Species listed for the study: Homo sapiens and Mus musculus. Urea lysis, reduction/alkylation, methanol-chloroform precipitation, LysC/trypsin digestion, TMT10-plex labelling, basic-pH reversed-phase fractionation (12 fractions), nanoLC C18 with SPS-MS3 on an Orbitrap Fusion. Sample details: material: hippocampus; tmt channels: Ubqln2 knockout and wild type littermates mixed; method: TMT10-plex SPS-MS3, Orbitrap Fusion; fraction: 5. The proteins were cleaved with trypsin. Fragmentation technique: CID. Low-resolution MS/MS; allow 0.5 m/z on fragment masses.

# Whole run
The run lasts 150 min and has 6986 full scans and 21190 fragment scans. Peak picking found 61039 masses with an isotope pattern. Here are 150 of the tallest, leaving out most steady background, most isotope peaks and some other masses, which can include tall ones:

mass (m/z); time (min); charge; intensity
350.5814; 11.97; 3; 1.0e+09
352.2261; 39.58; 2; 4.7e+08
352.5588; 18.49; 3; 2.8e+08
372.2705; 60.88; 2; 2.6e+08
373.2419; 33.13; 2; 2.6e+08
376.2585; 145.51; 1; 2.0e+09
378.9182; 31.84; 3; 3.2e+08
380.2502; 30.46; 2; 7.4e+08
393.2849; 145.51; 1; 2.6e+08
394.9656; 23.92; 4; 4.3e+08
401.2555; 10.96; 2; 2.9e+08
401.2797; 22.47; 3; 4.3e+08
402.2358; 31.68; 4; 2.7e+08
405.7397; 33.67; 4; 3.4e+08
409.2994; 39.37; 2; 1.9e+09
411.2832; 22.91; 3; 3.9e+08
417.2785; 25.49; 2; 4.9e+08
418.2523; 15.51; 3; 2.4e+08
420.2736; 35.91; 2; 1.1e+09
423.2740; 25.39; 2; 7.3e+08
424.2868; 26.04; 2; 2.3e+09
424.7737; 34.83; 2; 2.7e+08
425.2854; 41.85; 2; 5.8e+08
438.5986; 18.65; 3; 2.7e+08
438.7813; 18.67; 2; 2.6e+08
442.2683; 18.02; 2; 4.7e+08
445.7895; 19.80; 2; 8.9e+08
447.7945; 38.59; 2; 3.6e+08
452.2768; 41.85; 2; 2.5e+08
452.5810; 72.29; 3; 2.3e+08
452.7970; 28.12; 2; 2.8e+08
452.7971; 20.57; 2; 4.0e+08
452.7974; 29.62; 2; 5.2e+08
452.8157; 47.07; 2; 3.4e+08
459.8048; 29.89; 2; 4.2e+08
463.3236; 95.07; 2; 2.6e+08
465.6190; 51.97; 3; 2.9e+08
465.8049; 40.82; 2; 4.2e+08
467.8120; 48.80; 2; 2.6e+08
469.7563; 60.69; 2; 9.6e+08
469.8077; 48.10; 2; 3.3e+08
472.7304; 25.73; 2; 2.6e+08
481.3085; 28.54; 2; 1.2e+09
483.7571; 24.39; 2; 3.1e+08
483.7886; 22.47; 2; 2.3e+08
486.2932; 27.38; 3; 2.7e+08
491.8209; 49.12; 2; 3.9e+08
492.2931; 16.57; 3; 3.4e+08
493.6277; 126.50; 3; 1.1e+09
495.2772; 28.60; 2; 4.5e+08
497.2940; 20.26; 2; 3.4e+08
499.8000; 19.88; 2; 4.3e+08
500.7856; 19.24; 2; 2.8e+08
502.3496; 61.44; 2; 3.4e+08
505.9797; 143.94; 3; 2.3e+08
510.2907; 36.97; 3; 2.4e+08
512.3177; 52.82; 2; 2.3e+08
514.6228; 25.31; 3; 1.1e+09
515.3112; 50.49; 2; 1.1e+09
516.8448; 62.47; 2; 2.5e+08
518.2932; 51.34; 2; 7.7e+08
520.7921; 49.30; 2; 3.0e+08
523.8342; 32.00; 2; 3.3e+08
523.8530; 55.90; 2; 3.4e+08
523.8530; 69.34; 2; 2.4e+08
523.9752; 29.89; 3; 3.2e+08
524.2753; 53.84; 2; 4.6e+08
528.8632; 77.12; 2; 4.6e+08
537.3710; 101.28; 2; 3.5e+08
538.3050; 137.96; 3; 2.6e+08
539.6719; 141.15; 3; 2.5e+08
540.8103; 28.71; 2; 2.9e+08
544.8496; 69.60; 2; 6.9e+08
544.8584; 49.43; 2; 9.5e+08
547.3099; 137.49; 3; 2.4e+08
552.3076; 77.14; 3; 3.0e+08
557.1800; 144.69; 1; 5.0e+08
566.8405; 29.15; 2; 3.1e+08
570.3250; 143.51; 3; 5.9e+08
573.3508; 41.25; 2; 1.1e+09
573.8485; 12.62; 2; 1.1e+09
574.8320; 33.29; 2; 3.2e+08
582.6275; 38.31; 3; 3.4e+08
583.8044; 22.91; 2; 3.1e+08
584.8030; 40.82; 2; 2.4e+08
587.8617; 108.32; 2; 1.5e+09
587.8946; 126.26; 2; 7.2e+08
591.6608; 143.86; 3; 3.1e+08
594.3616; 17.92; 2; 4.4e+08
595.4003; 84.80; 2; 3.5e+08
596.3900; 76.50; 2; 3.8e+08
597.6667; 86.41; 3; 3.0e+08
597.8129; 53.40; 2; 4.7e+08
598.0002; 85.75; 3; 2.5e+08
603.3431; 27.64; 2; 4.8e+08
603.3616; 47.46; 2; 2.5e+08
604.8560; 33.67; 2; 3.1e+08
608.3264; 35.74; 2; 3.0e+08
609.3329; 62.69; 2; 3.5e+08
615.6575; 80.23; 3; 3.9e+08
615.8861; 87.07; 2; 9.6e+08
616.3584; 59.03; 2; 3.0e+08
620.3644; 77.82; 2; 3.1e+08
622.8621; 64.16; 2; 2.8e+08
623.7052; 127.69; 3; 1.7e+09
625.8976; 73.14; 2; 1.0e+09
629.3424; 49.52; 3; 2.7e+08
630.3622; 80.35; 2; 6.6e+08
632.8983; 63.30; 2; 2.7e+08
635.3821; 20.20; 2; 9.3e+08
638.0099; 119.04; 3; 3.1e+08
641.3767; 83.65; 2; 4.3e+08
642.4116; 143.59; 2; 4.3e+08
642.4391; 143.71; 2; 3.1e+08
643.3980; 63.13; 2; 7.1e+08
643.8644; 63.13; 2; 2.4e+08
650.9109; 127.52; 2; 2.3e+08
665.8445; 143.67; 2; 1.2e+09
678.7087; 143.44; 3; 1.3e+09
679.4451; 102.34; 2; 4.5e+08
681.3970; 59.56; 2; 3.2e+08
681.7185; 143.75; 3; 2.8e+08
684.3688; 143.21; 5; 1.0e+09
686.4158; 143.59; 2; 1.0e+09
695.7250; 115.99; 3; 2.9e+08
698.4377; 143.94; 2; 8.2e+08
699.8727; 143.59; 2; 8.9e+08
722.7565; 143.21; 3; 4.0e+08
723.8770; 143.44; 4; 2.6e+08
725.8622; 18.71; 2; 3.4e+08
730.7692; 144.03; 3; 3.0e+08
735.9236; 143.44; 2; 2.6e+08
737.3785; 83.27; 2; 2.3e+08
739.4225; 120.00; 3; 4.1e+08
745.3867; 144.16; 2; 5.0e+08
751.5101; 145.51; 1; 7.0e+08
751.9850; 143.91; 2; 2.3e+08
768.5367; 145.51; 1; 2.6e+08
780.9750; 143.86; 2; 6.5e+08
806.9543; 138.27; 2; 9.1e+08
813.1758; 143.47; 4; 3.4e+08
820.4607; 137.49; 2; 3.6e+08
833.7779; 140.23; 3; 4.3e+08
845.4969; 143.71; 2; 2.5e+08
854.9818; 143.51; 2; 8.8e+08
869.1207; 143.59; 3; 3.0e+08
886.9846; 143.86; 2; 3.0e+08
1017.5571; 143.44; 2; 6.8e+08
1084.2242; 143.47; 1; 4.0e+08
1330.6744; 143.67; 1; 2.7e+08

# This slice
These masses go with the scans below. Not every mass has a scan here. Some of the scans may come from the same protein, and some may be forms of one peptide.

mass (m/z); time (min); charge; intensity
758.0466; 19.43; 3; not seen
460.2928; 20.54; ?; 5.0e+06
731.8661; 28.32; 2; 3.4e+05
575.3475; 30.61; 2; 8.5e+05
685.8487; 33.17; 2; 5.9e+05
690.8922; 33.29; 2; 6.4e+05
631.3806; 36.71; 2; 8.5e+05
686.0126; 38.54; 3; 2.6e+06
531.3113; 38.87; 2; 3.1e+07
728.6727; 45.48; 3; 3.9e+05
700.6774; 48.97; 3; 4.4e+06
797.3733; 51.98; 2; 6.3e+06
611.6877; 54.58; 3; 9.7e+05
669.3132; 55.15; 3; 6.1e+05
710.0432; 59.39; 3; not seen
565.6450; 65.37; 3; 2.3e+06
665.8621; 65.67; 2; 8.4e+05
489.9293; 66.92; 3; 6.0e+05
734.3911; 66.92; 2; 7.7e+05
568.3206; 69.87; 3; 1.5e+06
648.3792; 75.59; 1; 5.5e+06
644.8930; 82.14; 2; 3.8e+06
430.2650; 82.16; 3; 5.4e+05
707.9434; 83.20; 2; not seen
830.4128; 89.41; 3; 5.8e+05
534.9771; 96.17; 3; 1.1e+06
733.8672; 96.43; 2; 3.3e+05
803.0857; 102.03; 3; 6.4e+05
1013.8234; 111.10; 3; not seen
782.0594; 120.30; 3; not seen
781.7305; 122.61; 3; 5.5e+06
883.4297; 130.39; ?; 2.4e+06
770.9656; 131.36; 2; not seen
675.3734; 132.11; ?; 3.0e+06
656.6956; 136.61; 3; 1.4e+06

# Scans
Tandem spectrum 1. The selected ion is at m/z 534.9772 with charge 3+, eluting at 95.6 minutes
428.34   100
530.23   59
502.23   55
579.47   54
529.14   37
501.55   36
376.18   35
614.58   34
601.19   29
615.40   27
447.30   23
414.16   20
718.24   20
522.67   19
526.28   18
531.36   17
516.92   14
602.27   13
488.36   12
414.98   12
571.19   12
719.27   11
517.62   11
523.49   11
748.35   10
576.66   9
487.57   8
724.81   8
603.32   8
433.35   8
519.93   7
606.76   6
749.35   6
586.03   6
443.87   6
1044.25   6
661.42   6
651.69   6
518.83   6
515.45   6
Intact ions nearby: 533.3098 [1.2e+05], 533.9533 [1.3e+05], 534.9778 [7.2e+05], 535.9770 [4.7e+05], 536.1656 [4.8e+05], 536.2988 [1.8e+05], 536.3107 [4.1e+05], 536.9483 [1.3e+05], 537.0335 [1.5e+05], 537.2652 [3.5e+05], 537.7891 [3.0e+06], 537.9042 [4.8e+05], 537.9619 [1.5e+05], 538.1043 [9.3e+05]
Annotated peaks:
ion	m/z
y(1)	376.18
b(6)²⁺	428.34
y(2)	433.35
b(7)²⁺	502.23
y(7)²⁺	516.92
precursor-H2O³⁺	529.14
y(3)	530.23
y(3) M+1	531.36
b(4)	571.19
b(9)-H2O²⁺	576.66
y(4)	601.19
b(10)²⁺	614.58
b(5)	718.24
b(5) M+1	719.27
y(5)	748.35
y(5) M+1	749.35
Possible sequences: {"[TMT6plex]-VAGNFHFAPGK[TMT6plex]": 0.99}
From: Endoplasmic reticulum-Golgi intermediate compartment protein 3 (Ergic3, Q9CQE7)

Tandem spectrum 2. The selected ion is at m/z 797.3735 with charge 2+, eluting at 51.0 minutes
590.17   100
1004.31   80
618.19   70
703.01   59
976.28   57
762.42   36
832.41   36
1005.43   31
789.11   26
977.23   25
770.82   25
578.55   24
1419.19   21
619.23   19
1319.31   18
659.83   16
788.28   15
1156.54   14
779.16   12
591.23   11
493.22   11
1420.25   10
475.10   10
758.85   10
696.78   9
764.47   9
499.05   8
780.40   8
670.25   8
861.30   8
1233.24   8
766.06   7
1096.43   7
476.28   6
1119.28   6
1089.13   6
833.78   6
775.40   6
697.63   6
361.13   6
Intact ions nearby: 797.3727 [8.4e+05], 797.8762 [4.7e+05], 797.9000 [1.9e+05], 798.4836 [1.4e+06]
Annotated peaks:
ion	m/z
b(1)	361.13
b(2)	475.10
b(3)	590.17
b(3) M+1	591.23
y(5)	618.19
precursor-H2O²⁺	788.28
y(7)	832.41
b(6)	861.30
b(7)	976.28
b(7) M+1	977.23
y(9)	1004.31
y(9) M+1	1005.43
y(10)	1119.28
Possible sequences: {"[TMT6plex]-MNN[Deamidated]GDVDLTNDR": 0.98}
From: Contactin-1 (Cntn1, P12960)

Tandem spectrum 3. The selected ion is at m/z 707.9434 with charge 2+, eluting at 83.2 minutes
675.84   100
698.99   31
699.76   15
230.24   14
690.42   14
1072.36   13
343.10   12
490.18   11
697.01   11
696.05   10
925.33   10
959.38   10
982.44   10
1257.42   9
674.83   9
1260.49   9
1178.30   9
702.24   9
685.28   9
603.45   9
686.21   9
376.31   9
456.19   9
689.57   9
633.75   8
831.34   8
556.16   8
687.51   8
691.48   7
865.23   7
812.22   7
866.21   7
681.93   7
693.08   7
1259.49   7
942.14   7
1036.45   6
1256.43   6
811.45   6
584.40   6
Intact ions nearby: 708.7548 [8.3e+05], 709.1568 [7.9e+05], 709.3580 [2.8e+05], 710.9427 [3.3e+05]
Annotated peaks:
ion	m/z
b(1)	343.10
y(1)	376.31
b(2)	456.19
y(3)	490.18
a(3)	556.16
b(3)	584.40
y(4)	603.45
precursor-H2O²⁺	698.99
b(5)	812.22
y(6)	831.34
b(6)	925.33
y(7)	959.38
b(7)	982.44
y(8)	1072.36
Possible sequences: {"[TMT6plex]-LIQNNLGGK[TMT6plex]": 0.99}
From: Zinc finger MYM-type protein 4 (Zmym4, A2A791)

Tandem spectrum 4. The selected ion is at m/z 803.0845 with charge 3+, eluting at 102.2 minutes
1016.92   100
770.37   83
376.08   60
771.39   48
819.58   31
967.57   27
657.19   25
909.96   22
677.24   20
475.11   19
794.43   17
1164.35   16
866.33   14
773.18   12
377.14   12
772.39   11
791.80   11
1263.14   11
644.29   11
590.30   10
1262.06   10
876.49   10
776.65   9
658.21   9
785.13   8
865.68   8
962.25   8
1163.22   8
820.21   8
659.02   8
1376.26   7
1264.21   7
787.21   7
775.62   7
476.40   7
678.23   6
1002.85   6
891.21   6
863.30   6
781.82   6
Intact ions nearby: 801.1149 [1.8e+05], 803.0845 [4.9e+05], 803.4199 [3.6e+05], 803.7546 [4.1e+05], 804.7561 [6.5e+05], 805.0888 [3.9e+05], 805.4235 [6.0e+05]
Annotated peaks:
ion	m/z
y(1)	376.08
y(1) M+1	377.14
y(2)	475.11
y(3)	590.30
b(10)²⁺	644.29
b(5)	657.19
b(5) M+1	658.21
y(4)	677.24
y(4) M+1	678.23
b(6)	770.37
b(6) M+1	771.39
b(12)²⁺	773.18
y(12)²⁺	819.58
y(6)	863.30
b(14)²⁺	866.33
b(17)²⁺	1016.92
Possible sequences: {"[TMT6plex]-EAGAVLPEQYQEDASDVK[TMT6plex]": 0.90}
From: Suppressor of IKBKE 1 (Sike1, Q9CPR7)

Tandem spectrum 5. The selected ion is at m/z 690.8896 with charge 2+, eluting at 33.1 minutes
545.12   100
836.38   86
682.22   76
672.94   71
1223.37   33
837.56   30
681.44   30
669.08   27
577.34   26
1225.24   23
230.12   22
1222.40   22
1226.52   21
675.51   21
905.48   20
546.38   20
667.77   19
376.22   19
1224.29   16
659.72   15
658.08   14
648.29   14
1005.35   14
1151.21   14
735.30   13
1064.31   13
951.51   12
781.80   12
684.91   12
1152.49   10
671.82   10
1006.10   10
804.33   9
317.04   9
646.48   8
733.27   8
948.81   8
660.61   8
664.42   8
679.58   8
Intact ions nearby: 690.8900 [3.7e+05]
Annotated peaks:
ion	m/z
b(1)	317.04
y(1)	376.22
b(3)	545.12
y(3)	577.34
y(4)	648.29
precursor-H2O²⁺	682.22
b(5)	733.27
y(5)	735.30
b(6)	804.33
y(6)	836.38
y(6) M+1	837.56
y(7)	951.51
b(8)	1005.35
Possible sequences: {"[TMT6plex]-SLDTSASNK[TMT6plex]": 0.99}
From: Cullin-7 (Cul7, Q8VE73)

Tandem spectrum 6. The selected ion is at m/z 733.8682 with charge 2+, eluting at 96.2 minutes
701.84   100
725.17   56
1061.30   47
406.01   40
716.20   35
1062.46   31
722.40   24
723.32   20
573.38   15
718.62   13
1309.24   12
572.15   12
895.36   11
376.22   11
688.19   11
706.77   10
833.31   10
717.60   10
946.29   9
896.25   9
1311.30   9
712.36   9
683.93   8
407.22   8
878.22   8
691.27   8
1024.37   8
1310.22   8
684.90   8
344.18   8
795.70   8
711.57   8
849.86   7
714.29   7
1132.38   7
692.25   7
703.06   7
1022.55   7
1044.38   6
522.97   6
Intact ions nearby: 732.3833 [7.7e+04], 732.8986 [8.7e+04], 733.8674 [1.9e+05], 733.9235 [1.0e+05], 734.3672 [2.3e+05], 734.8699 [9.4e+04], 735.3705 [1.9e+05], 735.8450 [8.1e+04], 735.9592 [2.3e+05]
Annotated peaks:
ion	m/z
b(1)	344.18
y(3)	406.01
b(3)	572.15
precursor-H2O²⁺	725.17
b(5)	833.31
y(7)-NH3	878.22
y(7)	895.36
b(6)	946.29
y(8)	1024.37
b(7)-NH3	1044.38
b(7)	1061.30
b(7) M+1	1062.46
b(8)	1132.38
Possible sequences: {"[TMT6plex]-NVENFLDAC[Carbamidomethyl]R": 0.99}
From: DISP complex protein LRCH3 (Lrch3, Q8BVU0)

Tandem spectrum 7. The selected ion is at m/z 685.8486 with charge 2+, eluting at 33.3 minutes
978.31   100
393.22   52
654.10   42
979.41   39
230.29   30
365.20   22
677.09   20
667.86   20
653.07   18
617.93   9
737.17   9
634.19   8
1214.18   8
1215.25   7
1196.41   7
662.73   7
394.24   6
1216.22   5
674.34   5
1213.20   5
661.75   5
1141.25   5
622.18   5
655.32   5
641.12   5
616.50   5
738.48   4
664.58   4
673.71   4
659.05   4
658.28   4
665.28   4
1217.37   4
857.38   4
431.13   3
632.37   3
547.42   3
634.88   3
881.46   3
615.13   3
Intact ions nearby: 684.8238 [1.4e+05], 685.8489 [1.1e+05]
Annotated peaks:
ion	m/z
a(1)	365.20
b(1)	393.22
b(1) M+1	394.24
y(6)-H2O	622.18
b(4)	634.19
y(7)	737.17
b(7)-H2O	857.38
y(10)	978.31
y(10) M+1	979.41
b(10)	1196.41
Possible sequences: {"[TMT6plex]-YPGSPGSYSAR": 0.98}
From: Glutaminyl-peptide cyclotransferase (Qpct, Q9CYK2)

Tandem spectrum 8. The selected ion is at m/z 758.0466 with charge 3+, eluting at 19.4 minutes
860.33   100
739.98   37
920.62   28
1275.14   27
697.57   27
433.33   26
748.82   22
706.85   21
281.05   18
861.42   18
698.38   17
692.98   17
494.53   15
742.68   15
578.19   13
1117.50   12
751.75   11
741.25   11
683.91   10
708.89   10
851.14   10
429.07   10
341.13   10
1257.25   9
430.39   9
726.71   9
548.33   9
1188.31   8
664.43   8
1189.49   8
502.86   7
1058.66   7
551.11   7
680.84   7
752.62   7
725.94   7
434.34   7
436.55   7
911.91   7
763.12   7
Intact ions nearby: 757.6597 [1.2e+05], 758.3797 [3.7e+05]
Annotated peaks:
ion	m/z
y(10)³⁺	429.07
y(2)	433.33
y(2) M+1	434.34
y(3)	548.33
y(9)²⁺	578.19
b(11)²⁺	706.85
y(5)	763.12
y(6)	860.33
y(6) M+1	861.42
b(15)²⁺	920.62
b(8)	1117.50
b(9)	1188.31
Possible sequences: {"[TMT6plex]-SNSQENVEASHPSQDGK[TMT6plex]": 0.90}
From: Amyloid-beta A4 precursor protein-binding family A member 1 (Apba1, B2RUJ5)

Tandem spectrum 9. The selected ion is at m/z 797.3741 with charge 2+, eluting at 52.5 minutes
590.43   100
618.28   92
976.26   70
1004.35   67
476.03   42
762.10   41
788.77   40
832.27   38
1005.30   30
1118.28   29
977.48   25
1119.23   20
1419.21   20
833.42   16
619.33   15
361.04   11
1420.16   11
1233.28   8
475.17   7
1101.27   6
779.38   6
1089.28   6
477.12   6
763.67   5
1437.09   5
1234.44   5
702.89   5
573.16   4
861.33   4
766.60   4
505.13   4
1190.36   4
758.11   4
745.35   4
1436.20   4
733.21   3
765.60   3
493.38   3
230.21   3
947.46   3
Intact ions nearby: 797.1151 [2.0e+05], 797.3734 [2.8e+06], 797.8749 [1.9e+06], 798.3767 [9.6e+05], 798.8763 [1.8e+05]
Same precursor as scan 2, but 2 min later. The peaks in common include that scan's b(1), b(2), b(3), b(6), b(7), y(5), y(7) and y(9).
Annotated peaks:
ion	m/z
b(1)	361.04
b(2)	475.17
y(4)	505.13
b(3)-NH3	573.16
b(3)	590.43
y(5)	618.28
y(5) M+1	619.33
y(6)	733.21
b(5)-NH3	745.35
b(5)	762.10
y(7)	832.27
y(7) M+1	833.42
b(6)	861.33
y(8)	947.46
b(7)	976.26
y(9)	1004.35
y(9) M+1	1005.30
b(8)	1089.28
y(10)-H2O	1101.27
b(9)	1190.36
y(11)	1233.28
y(11) M+1	1234.44
b(11)	1419.21
b(11) M+1	1420.16
Possible sequences: {"[TMT6plex]-MNN[Deamidated]GDVDLTNDR": 0.95}
From: Contactin-1 (Cntn1, P12960)

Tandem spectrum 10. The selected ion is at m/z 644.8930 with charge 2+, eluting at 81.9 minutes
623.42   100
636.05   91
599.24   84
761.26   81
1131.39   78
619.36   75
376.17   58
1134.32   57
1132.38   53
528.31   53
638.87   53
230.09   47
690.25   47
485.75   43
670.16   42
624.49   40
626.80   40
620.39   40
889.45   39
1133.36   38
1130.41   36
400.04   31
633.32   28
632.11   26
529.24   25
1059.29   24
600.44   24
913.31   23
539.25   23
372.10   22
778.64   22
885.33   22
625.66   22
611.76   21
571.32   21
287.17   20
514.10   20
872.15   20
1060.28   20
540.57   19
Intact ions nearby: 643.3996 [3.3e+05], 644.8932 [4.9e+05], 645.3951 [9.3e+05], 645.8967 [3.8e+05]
Annotated peaks:
ion	m/z
b(1)	287.17
a(2)	372.10
y(1)	376.17
b(2)	400.04
b(3)	528.31
b(3) M+1	529.24
a(4)	571.32
b(4)	599.24
b(4) M+1	600.44
y(3)	619.36
y(3) M+1	620.39
precursor-H2O²⁺	636.05
b(5)	670.16
y(4)	690.25
y(5)	761.26
a(7)	885.33
y(6)	889.45
b(7)	913.31
Possible sequences: {"[TMT6plex]-GLQAAGWK[TMT6plex]": 0.99}
From: RUS family member 1 (Rusf1, Q91W34)

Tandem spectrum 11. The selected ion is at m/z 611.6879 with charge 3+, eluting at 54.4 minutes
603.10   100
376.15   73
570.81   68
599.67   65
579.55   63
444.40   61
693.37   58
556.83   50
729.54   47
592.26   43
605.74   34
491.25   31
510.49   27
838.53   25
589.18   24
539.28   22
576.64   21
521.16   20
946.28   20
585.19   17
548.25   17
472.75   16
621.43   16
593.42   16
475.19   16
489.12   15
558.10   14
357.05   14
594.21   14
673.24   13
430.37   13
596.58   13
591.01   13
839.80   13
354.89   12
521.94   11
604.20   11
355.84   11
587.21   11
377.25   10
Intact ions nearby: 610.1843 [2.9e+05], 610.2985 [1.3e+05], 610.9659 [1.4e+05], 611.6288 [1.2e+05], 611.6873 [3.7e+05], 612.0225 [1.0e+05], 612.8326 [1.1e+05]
Annotated peaks:
ion	m/z
y(1)	376.15
y(1) M+1	377.25
b(6)²⁺	444.40
b(7)²⁺	472.75
y(2)	491.25
b(8)²⁺	521.16
b(9)²⁺	570.81
y(3)	592.26
y(3) M+1	593.42
precursor-H2O³⁺	605.74
b(10)²⁺	621.43
y(4)	693.37
b(12)²⁺	729.54
Possible sequences: {"[TMT6plex]-RLTSAEGPVTTDK[TMT6plex]": 0.99}
From: Rho family-interacting cell polarization regulator 2 (Ripor2, Q80U16)

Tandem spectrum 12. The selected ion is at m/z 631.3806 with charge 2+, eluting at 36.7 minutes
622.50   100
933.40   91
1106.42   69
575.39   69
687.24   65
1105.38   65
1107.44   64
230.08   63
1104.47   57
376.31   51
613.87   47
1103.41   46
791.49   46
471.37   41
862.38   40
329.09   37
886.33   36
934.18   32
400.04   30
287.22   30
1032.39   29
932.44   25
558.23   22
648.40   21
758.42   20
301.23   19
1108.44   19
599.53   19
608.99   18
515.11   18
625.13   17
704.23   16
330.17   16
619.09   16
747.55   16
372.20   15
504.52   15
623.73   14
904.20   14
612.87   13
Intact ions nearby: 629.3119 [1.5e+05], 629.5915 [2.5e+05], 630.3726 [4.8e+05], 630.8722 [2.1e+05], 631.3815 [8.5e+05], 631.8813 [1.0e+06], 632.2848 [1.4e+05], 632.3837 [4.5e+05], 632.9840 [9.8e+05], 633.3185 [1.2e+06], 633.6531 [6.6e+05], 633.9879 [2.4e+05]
Annotated peaks:
ion	m/z
b(1)	287.22
a(2)	372.20
y(1)	376.31
b(2)	400.04
b(3)	471.37
y(2)	504.52
b(4)	558.23
y(3)	575.39
precursor-H2O²⁺	622.50
b(5)	687.24
y(4)	704.23
b(6)	758.42
y(5)	791.49
y(6)	862.38
b(7)	886.33
Possible sequences: {"[TMT6plex]-GLASEAQK[TMT6plex]": 0.99}
From: Muscular LMNA-interacting protein (Mlip, Q5FW52)

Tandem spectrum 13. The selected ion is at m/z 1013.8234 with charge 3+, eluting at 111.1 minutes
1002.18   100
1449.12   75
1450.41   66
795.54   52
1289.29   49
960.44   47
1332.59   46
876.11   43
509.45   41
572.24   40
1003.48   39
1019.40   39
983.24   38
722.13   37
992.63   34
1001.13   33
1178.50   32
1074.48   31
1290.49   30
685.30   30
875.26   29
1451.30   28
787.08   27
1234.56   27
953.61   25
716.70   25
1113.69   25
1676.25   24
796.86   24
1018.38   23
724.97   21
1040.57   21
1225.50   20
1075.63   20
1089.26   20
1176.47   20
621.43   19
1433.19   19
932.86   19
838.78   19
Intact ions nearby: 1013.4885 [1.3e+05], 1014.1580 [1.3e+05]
Annotated peaks:
ion	m/z
b(3)	572.24
y(3)	621.43
b(4)	685.30
y(4)	722.13
y(12)²⁺	795.54
b(12)²⁺	838.78
y(13)²⁺	875.26
y(14)²⁺	932.86
b(6)	960.44
y(15)²⁺	983.24
y(7)	1018.38
y(16)²⁺	1040.57
b(7)	1074.48
b(7) M+1	1075.63
y(17)²⁺	1113.69
y(18)²⁺	1178.50
y(19)-H2O²⁺	1225.50
y(19)²⁺	1234.56
b(21)²⁺	1332.59
Possible sequences: {"[TMT6plex]-NEVLQFNTN[Deamidated]C[Carbamidomethyl]PEC[Carbamidomethyl]NAPAQTNMK[TMT6plex]": 0.35, "[TMT6plex]-NEVLQFNTNC[Carbamidomethyl]PEC[Carbamidomethyl]NAPAQTNMK[TMT6plex] with an M+1 precursor": 0.30, "[TMT6plex]-NEVLQFN[Deamidated]TNC[Carbamidomethyl]PEC[Carbamidomethyl]NAPAQTNMK[TMT6plex]": 0.20}
From: Zinc finger protein ZPR1 (Zpr1, Q62384)

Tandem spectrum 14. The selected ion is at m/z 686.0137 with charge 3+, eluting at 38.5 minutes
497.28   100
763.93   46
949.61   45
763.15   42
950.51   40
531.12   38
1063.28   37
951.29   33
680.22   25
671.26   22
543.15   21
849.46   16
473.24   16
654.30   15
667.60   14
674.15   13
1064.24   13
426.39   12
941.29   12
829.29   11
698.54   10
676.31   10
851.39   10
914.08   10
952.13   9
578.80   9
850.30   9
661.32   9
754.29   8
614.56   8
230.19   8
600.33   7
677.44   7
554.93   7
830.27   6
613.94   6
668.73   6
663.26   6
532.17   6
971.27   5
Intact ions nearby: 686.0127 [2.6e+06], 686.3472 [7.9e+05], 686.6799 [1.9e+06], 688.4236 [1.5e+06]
Annotated peaks: -
Possible sequences: no confident match

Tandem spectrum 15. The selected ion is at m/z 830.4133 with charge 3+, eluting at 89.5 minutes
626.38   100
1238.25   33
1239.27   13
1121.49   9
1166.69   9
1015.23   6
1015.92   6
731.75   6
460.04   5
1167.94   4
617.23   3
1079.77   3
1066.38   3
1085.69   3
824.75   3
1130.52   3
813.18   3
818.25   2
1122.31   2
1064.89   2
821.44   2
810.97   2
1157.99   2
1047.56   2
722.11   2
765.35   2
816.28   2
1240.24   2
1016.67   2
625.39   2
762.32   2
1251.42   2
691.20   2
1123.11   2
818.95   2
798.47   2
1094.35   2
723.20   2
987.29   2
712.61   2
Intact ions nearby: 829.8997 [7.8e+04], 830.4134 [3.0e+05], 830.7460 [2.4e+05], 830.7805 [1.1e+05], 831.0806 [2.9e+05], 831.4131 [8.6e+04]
Annotated peaks:
ion	m/z
y(4)	460.04
y(13)-H2O²⁺	617.23
y(13)²⁺	626.38
y(17)-H2O²⁺	765.35
y(8)-H2O	816.28
b(20)²⁺	1015.23
b(21)²⁺	1064.89
y(23)²⁺	1079.77
b(23)²⁺	1157.99
b(11)	1238.25
b(11) M+1	1239.27
y(13)	1251.42
Possible sequences: {"[TMT6plex]-TRPEDGGPGAASTSAAAMATVGER": 0.70}
From: Ataxin-7 (ATXN7, O15265, Homo sapiens), if the peptide is right

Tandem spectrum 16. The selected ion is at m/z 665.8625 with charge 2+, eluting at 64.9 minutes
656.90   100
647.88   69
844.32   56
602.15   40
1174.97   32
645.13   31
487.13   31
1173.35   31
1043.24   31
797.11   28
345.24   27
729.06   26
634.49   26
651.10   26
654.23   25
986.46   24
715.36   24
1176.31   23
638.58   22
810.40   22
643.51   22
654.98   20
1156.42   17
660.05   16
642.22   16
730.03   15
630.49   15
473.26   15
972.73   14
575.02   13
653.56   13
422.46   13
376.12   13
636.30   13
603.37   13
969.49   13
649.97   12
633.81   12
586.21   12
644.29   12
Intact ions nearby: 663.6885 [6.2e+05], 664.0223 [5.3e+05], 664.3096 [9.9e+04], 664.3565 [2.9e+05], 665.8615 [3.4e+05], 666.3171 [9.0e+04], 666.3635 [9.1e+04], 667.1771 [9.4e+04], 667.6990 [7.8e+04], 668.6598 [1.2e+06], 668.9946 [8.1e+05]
Annotated peaks:
ion	m/z
b(1)	345.24
b(2)	473.26
y(4)	487.13
b(3)	602.15
precursor-H2O²⁺	656.90
b(4)	715.36
y(6)	729.06
y(6) M+1	730.03
b(5)	844.32
y(8)	986.46
b(7)	1043.24
b(8)	1156.42
Possible sequences: {"[TMT6plex]-DQELEQALR": 0.99}
From: Rootletin (Crocc, Q8CJ40)

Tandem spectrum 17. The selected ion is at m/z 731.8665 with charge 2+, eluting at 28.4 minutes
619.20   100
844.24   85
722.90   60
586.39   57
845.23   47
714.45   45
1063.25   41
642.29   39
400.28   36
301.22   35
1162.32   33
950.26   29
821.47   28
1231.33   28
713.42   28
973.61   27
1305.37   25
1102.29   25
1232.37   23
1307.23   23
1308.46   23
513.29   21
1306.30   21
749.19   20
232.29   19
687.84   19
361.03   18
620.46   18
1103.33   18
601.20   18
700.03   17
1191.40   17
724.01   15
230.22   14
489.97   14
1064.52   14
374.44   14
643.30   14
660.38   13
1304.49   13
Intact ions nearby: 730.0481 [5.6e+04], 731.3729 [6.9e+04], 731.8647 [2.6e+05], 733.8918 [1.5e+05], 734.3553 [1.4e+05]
Annotated peaks:
ion	m/z
y(2)	232.29
b(1)	301.22
y(3)	361.03
b(2)	400.28
y(4)	489.97
b(3)	513.29
y(5)-H2O	601.20
y(5)	619.20
b(4)	642.29
b(4) M+1	643.30
precursor-H2O²⁺	722.90
y(7)	821.47
b(6)	844.24
b(6) M+1	845.23
y(8)	950.26
b(7)	973.61
y(9)	1063.25
b(8)	1102.29
b(8) M+1	1103.33
y(10)	1162.32
b(9)	1231.33
b(9) M+1	1232.37
Possible sequences: {"[TMT6plex]-AVIESDEEQ[Deamidated]GR": 0.98}
From: Secernin-1 (Scrn1, Q9CZC8)

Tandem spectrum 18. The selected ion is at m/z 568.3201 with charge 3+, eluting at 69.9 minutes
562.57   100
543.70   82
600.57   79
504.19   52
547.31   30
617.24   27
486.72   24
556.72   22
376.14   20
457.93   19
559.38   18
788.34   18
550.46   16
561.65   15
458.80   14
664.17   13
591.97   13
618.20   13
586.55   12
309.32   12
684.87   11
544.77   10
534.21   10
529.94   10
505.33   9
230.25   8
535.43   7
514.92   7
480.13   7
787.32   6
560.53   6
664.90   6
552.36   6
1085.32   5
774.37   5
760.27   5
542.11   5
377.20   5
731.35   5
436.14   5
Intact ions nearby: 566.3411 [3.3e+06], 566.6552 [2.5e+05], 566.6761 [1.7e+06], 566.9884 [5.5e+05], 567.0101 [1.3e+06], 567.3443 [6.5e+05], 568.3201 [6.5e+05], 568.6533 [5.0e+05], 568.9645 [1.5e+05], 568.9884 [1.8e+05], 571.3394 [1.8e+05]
Annotated peaks:
ion	m/z
y(3)²⁺	309.32
y(1)	376.14
y(1) M+1	377.20
b(2)	480.13
b(6)²⁺	486.72
y(2)	504.19
y(2) M+1	505.33
b(7)²⁺	543.70
precursor-H2O³⁺	562.57
b(8)²⁺	600.57
y(3)	617.24
y(3) M+1	618.20
b(9)²⁺	664.17
y(4)	731.35
b(4)	787.32
y(5)	788.34
Possible sequences: {"[TMT6plex]-IHC[Carbamidomethyl]FQGNIQK[TMT6plex]": 0.99}
From: Intraflagellar transport protein 140 homolog (Ift140, E9PY46)

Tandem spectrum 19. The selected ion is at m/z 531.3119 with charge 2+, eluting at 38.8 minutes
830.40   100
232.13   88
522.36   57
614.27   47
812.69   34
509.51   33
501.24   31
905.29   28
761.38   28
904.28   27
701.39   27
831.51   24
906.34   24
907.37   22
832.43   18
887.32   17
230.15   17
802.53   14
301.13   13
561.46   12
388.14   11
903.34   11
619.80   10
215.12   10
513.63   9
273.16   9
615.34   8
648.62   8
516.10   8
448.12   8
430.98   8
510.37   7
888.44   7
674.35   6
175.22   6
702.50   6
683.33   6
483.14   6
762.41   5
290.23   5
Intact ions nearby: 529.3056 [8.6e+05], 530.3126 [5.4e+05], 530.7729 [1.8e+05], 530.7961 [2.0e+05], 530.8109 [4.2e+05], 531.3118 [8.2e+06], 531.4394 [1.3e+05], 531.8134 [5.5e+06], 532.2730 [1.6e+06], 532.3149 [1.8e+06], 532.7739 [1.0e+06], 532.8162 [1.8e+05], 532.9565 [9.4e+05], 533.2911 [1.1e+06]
Annotated peaks:
ion	m/z
y(1)	175.22
y(2)-NH3	215.12
y(2)	232.13
a(1)	273.16
b(1)	301.13
b(2)	388.14
y(4)-NH3	430.98
y(4)	448.12
b(3)-H2O	483.14
b(3)	501.24
precursor-H2O²⁺	522.36
b(4)	614.27
b(4) M+1	615.34
y(6)	674.35
b(5)-H2O	683.33
b(5)	701.39
b(5) M+1	702.50
y(7)	761.38
y(7) M+1	762.41
b(6)	830.40
b(6) M+1	831.51
b(7)	887.32
b(7) M+1	888.44
Possible sequences: {"[TMT6plex]-ASLISEGR": 0.99}
From: Synaptotagmin-3 (Syt3, O35681)

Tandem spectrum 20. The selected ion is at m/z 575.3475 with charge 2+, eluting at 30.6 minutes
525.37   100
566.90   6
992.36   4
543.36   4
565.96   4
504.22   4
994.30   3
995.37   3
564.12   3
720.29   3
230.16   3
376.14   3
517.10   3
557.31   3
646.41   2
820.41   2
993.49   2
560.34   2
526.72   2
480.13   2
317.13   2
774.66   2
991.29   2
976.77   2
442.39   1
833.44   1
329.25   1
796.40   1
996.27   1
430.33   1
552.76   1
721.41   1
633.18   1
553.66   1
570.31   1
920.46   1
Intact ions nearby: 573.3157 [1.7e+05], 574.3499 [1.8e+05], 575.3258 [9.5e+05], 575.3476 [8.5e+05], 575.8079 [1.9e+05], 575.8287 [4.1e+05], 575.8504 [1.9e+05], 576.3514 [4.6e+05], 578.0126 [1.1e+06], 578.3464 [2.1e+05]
Annotated peaks:
ion	m/z
y(1)	376.14
y(3)	504.22
b(3)	517.10
b(4)	646.41
y(5)	720.29
y(5) M+1	721.41
Possible sequences: {"[TMT6plex]-SLSEGAK[TMT6plex]": 0.90}
From: Rootletin (Crocc, Q8CJ40)

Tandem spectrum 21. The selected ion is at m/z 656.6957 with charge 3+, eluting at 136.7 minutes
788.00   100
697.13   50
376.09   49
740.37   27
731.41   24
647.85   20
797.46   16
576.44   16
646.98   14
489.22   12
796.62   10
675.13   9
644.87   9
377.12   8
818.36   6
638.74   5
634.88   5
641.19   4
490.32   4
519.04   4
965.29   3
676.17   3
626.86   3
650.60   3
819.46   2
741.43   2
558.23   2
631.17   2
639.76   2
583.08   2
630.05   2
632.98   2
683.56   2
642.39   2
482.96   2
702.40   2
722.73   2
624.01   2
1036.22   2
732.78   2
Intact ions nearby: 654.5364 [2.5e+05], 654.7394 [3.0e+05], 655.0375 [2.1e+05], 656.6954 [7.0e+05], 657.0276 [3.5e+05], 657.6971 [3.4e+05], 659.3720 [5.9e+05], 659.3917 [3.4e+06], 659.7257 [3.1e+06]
Annotated peaks:
ion	m/z
y(1)	376.09
y(2)	489.22
y(2) M+1	490.32
y(3)-H2O	558.23
y(3)	576.44
b(9)²⁺	646.98
y(4)	675.13
y(4) M+1	676.17
b(10)²⁺	697.13
b(11)-H2O²⁺	731.41
b(11)²⁺	740.37
b(12)-H2O²⁺	788.00
y(12)²⁺ or b(12)²⁺	796.62
b(5)	818.36
b(5) M+1	819.46
b(6)	965.29
Possible sequences: {"[TMT6plex]-M[Oxidation]C[Carbamidomethyl]PAIFAQEVSLK[TMT6plex]": 0.99}
From: PI-PLC X domain-containing protein 3 (Plcxd3, Q8BLJ3)

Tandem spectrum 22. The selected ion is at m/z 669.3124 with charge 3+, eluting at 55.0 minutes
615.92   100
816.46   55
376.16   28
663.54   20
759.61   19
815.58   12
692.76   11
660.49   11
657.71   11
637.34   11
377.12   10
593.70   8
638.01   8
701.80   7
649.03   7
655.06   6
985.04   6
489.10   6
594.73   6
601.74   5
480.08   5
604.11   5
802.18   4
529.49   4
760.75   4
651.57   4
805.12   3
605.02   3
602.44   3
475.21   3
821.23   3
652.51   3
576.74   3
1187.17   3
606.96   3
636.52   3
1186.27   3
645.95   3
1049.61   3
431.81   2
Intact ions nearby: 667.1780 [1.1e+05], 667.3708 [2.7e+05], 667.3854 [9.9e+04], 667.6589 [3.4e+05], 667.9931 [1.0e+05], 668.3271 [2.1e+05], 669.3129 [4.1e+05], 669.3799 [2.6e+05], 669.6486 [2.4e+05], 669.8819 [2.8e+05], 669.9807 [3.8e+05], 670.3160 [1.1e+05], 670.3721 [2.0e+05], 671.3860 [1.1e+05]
Annotated peaks:
ion	m/z
y(1)	376.16
y(1) M+1	377.12
y(6)²⁺	475.21
y(2)	489.10
b(8)²⁺	593.70
y(3)	604.11
b(9)²⁺	637.34
precursor-H2O³⁺	663.54
b(10)-H2O²⁺	692.76
b(10)²⁺	701.80
b(11)²⁺	759.61
y(5)-H2O	802.18
b(12)²⁺	815.58
b(8)	1186.27
Possible sequences: {"[TMT6plex]-C[Carbamidomethyl]ESC[Carbamidomethyl]YGAESEDIK[TMT6plex]": 0.90}
From: Endoplasmic reticulum-Golgi intermediate compartment protein 3 (Ergic3, Q9CQE7)

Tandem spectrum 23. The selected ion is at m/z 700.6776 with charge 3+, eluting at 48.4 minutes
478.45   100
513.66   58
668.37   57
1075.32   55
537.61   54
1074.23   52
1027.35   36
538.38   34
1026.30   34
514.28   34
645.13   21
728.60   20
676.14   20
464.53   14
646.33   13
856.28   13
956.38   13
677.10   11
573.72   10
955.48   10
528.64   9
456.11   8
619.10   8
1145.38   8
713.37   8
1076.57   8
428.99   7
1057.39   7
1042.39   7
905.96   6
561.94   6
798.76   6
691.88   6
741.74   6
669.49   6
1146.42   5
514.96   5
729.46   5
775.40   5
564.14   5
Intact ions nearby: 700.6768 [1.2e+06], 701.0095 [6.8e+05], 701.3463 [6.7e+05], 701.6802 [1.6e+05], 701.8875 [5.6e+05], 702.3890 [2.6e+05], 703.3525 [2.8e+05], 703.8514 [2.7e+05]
Annotated peaks:
ion	m/z
y(12)-H2O²⁺	528.64
y(12)²⁺	537.61
y(13)-H2O²⁺	564.14
y(13)²⁺	573.72
y(7)	619.10
b(5)	645.13
y(8)	676.14
y(8) M+1	677.10
y(16)²⁺	728.60
b(14)²⁺	741.74
b(7)	856.28
b(19)²⁺	905.96
b(8)	955.48
b(9)	1026.30
y(12)-NH3	1057.39
y(12)	1074.23
y(13)	1145.38
y(13) M+1	1146.42
Possible sequences: {"[TMT6plex]-TDGAAPNVAPSDVGGGGGTN[Deamidated]R": 0.85}
From: Contactin-1 (Cntn1, P12960)

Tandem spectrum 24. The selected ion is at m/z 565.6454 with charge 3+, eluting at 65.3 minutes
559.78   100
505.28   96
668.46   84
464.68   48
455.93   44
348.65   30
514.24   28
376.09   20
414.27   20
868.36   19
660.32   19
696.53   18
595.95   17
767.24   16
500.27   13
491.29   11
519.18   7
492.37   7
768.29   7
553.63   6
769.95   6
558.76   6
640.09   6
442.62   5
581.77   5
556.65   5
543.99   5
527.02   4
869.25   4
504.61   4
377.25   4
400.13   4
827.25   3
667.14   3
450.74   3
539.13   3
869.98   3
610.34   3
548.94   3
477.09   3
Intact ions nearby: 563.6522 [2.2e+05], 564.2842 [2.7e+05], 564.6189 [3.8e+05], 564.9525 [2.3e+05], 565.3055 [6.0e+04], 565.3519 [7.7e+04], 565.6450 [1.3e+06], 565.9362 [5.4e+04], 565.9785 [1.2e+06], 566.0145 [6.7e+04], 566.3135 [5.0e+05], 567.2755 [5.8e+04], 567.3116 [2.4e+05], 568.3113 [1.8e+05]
Annotated peaks:
ion	m/z
b(4)²⁺	348.65
y(1)	376.09
y(1) M+1	377.25
b(5)²⁺	414.27
y(9)³⁺ or b(6)-H2O²⁺	455.93
b(6)²⁺	464.68
y(6)-H2O²⁺	491.29
y(6)²⁺	500.27
y(2)	505.28
b(7)²⁺	514.24
precursor-H2O³⁺	559.78
b(8)²⁺	595.95
b(9)²⁺	660.32
y(3)	668.46
b(4)	696.53
y(4)	767.24
y(4) M+1	768.29
b(5)	827.25
y(5)	868.36
y(5) M+1	869.25
Possible sequences: {"[TMT6plex]-TVEHMTVYEK[TMT6plex]": 0.99}
From: Glycerophosphocholine cholinephosphodiesterase ENPP6 (Enpp6, Q8BGN3)

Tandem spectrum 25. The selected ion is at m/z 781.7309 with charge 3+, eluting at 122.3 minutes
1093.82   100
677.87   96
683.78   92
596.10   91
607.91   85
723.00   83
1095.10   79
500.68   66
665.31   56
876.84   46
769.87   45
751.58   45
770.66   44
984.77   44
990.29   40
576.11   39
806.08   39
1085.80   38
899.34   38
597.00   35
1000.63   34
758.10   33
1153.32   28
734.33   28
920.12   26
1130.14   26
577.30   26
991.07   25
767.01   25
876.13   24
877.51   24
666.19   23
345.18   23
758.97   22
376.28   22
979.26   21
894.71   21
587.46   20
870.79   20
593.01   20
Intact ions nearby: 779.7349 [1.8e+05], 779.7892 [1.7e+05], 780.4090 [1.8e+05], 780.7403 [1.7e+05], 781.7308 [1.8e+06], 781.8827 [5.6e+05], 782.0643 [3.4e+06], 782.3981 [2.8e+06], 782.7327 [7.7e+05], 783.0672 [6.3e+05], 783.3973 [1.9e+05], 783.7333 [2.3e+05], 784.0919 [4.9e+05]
Annotated peaks:
ion	m/z
y(5)	593.01
b(9)²⁺	596.10
b(11)²⁺	734.33
b(12)²⁺	769.87
y(7)	806.08
b(14)²⁺	876.13
y(9)	990.29
y(10)	1153.32
Possible sequences: {"[TMT6plex]-FVSQTNGNLYIANVESSDR": 0.90}
From: Contactin-1 (Cntn1, P12960)

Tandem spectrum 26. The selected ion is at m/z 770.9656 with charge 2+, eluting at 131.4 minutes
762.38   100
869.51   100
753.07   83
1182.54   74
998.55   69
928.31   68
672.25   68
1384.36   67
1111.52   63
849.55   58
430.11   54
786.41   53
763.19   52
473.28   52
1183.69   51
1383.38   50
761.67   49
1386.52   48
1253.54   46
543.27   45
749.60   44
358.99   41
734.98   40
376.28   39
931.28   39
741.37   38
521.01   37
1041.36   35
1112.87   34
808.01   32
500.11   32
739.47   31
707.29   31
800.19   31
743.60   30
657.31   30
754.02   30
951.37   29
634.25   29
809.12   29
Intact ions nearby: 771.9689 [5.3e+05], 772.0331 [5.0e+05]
Annotated peaks:
ion	m/z
b(1)	358.99
b(2)	430.11
y(4) or y(8)²⁺	500.11
b(3)	543.27
b(4)	672.25
y(6)	741.37
precursor-H2O²⁺	761.67
b(5)	800.19
y(7)	869.51
b(6)	928.31
y(8)	998.55
b(7)	1041.36
y(9)	1111.52
y(10)	1182.54
y(10) M+1	1183.69
b(9)	1253.54
Possible sequences: {"[TMT6plex]-EALEQQILVLR": 0.99}
From: Rootletin (Crocc, Q8CJ40)

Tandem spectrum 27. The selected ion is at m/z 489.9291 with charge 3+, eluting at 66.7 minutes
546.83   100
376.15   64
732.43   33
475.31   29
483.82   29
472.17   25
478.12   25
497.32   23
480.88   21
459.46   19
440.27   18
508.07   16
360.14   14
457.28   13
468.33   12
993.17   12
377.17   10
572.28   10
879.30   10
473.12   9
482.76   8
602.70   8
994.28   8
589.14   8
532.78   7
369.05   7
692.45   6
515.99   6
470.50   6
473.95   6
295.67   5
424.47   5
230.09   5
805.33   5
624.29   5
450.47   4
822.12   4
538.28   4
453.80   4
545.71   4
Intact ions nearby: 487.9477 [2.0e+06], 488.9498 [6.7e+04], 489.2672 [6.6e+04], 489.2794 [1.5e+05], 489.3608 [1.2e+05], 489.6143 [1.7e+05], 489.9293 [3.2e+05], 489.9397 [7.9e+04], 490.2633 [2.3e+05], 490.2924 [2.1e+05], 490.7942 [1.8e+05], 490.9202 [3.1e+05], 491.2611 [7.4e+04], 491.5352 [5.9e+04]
Annotated peaks:
ion	m/z
y(1)	376.15
y(1) M+1	377.17
b(5)²⁺	440.27
y(2)-H2O	457.28
y(2)	475.31
precursor-H2O³⁺	483.82
b(6)²⁺	497.32
b(7)²⁺	546.83
y(3)-NH3	572.28
y(3)	589.14
b(4)	732.43
b(5)	879.30
b(6)	993.17
b(6) M+1	994.28
Possible sequences: {"[TMT6plex]-EEDEFNVK[TMT6plex]": 0.95}
From: Zinc finger protein 638 (Znf638, Q61464)

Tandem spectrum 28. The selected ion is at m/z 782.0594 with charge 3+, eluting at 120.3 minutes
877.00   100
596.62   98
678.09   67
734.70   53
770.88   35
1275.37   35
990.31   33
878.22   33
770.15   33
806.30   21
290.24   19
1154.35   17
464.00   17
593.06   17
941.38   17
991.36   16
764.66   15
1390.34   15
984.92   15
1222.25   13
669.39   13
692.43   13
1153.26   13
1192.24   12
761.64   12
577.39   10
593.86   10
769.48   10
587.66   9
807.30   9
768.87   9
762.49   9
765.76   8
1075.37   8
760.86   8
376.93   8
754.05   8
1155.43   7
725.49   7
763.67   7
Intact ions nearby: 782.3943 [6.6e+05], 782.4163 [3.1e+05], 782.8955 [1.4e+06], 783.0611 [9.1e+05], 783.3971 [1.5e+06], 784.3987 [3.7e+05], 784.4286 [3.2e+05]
Compared with scan 25, the neutral mass is about 0.99 Da heavier. Shared peaks include scan 25's b(11)²⁺, b(12)²⁺, y(5), y(7), y(9) and y(10).
Annotated peaks:
ion	m/z
y(4)	464.00
y(10)²⁺	577.39
y(5)	593.06
b(9)²⁺	596.62
b(10)²⁺	678.09
b(11)-H2O²⁺	725.49
b(11)²⁺	734.70
b(12)-H2O²⁺	760.86
b(12)²⁺	770.15
y(7)	806.30
y(7) M+1	807.30
b(15)²⁺	941.38
y(18)²⁺ or b(16)²⁺	984.92
y(9)	990.31
y(9) M+1	991.36
y(10)	1153.26
Possible sequences: {"[TMT6plex]-FVSQTN[Deamidated]GNLYIANVESSDR": 0.85, "[TMT6plex]-FVSQTNGN[Deamidated]LYIANVESSDR": 0.10}
From: Contactin-1 (Cntn1, P12960)

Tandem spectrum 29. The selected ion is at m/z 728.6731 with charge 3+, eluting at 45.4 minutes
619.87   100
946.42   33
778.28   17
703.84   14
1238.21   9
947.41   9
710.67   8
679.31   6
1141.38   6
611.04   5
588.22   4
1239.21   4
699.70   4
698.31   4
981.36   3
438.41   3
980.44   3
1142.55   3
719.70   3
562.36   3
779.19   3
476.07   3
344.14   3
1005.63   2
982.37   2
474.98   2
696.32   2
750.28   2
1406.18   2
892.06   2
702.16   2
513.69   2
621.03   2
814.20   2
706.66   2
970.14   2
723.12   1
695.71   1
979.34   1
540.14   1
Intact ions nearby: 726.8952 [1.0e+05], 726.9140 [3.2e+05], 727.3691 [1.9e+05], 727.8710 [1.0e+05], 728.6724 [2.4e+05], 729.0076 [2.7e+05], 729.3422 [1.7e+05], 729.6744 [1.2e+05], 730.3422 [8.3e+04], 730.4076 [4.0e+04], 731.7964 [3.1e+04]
Annotated peaks:
ion	m/z
y(11)²⁺	619.87
b(4)	679.31
y(13)²⁺	703.84
a(5)	750.28
b(5)	778.28
b(5) M+1	779.19
b(14)²⁺	892.06
b(7)	946.42
b(7) M+1	947.41
b(17)²⁺	1005.63
y(10)	1141.38
y(10) M+1	1142.55
y(11)	1238.21
y(11) M+1	1239.21
Possible sequences: {"[TMT6plex]-DSSC[Carbamidomethyl]VPAPPTEDHC[Carbamidomethyl]GVAR": 0.99}
From: Consortin (Cnst, Q8CBC4)

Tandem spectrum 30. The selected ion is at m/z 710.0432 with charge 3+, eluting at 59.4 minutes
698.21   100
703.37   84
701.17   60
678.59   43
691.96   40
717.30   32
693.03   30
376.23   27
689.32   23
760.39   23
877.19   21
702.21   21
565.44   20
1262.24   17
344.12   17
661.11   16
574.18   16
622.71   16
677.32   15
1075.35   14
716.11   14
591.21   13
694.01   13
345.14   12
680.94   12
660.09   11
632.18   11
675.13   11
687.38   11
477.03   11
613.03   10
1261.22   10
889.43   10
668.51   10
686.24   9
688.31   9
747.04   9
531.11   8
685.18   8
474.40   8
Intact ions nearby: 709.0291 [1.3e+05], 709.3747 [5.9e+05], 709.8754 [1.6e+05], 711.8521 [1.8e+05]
Annotated peaks:
ion	m/z
y(1)	376.23
b(8)²⁺	474.40
y(2)	477.03
b(10)-H2O²⁺	565.44
b(10)²⁺ or y(3)-NH3	574.18
y(3) or y(9)²⁺	591.21
b(11)-H2O²⁺	622.71
b(11)²⁺	632.18
b(12)²⁺	675.13
y(4)	678.59
b(5)	689.32
y(11)²⁺	691.96
b(14)-H2O²⁺	760.39
b(16)²⁺	877.19
Possible sequences: {"[TMT6plex]-GLSTTGNSSLN[Deamidated]STSNTK[TMT6plex]": 0.75, "[TMT6plex]-GLSTTGN[Deamidated]SSLNSTSNTK[TMT6plex]": 0.10}
From: Zinc finger RNA-binding protein (Zfr, O88532)

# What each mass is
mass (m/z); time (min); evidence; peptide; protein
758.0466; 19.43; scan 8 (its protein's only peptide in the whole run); [TMT6plex]-SNSQENVEASHPSQDGK[TMT6plex]; Apba1 (rests on one peptide)
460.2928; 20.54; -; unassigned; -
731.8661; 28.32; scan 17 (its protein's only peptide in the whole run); [TMT6plex]-AVIESDEEQ[Deamidated]GR; Scrn1 (rests on one peptide)
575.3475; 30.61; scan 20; [TMT6plex]-SLSEGAK[TMT6plex]; Crocc
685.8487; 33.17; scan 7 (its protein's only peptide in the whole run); [TMT6plex]-YPGSPGSYSAR; Qpct (rests on one peptide)
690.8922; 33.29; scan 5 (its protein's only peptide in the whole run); [TMT6plex]-SLDTSASNK[TMT6plex]; Cul7 (rests on one peptide)
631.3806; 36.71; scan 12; [TMT6plex]-GLASEAQK[TMT6plex]; Mlip
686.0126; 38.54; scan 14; unassigned; -
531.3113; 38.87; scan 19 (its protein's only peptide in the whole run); [TMT6plex]-ASLISEGR; Syt3 (rests on one peptide)
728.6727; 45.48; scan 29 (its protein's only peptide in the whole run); [TMT6plex]-DSSC[Carbamidomethyl]VPAPPTEDHC[Carbamidomethyl]GVAR; Cnst (rests on one peptide)
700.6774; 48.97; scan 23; [TMT6plex]-TDGAAPNVAPSDVGGGGGTN[Deamidated]R; Cntn1
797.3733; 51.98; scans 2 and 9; [TMT6plex]-MNN[Deamidated]GDVDLTNDR; Cntn1
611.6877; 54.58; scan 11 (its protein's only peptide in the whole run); [TMT6plex]-RLTSAEGPVTTDK[TMT6plex]; Ripor2 (rests on one peptide)
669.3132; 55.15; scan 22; [TMT6plex]-C[Carbamidomethyl]ESC[Carbamidomethyl]YGAESEDIK[TMT6plex]; Ergic3
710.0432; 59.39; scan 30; [TMT6plex]-GLSTTGNSSLN[Deamidated]STSNTK[TMT6plex] (site uncertain); Zfr
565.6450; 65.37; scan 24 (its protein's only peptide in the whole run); [TMT6plex]-TVEHMTVYEK[TMT6plex]; Enpp6 (rests on one peptide)
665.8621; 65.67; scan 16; [TMT6plex]-DQELEQALR; Crocc
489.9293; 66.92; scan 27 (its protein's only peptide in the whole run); [TMT6plex]-EEDEFNVK[TMT6plex]; Znf638 (rests on one peptide)
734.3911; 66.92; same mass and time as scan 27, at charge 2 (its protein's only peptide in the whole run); [TMT6plex]-EEDEFNVK[TMT6plex]; Znf638 (rests on one peptide)
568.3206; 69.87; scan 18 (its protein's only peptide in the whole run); [TMT6plex]-IHC[Carbamidomethyl]FQGNIQK[TMT6plex]; Ift140 (rests on one peptide)
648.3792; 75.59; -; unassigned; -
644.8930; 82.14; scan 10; [TMT6plex]-GLQAAGWK[TMT6plex]; Rusf1
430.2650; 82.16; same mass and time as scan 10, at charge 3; [TMT6plex]-GLQAAGWK[TMT6plex]; Rusf1
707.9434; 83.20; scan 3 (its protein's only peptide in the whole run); [TMT6plex]-LIQNNLGGK[TMT6plex]; Zmym4 (rests on one peptide)
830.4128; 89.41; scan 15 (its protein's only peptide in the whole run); [TMT6plex]-TRPEDGGPGAASTSAAAMATVGER (uncertain); ATXN7, if the peptide is right (rests on one peptide)
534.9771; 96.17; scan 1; [TMT6plex]-VAGNFHFAPGK[TMT6plex]; Ergic3
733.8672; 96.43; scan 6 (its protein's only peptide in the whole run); [TMT6plex]-NVENFLDAC[Carbamidomethyl]R; Lrch3 (rests on one peptide)
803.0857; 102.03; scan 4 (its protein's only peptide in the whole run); [TMT6plex]-EAGAVLPEQYQEDASDVK[TMT6plex]; Sike1 (rests on one peptide)
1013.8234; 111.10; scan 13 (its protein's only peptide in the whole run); [TMT6plex]-NEVLQFNTN[Deamidated]C[Carbamidomethyl]PEC[Carbamidomethyl]NAPAQTNMK[TMT6plex] (uncertain); Zpr1 (rests on one peptide)
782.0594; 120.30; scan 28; [TMT6plex]-FVSQTN[Deamidated]GNLYIANVESSDR (site uncertain); Cntn1
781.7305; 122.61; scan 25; [TMT6plex]-FVSQTNGNLYIANVESSDR; Cntn1
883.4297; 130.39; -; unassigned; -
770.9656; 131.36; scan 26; [TMT6plex]-EALEQQILVLR; Crocc
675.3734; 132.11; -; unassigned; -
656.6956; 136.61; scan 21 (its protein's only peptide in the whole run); [TMT6plex]-M[Oxidation]C[Carbamidomethyl]PAIFAQEVSLK[TMT6plex]; Plcxd3 (rests on one peptide)

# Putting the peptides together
- Scans 1 and 22: 2 peptides of Endoplasmic reticulum-Golgi intermediate compartment protein 3 (Ergic3, Q9CQE7). These scans cover residues 142-154 and 210-220 of its 383 residues.
- Scans 2, 9, 23, 25 and 28: 3 peptides of Contactin-1 (Cntn1, P12960). These scans cover residues 79-90, 188-206 and 703-723 of its 1020 residues.
- Scans 16, 20 and 26: 3 peptides of Rootletin (Crocc, Q8CJ40). These scans cover residues 817-827, 848-856 and 1205-1211 of its 2009 residues.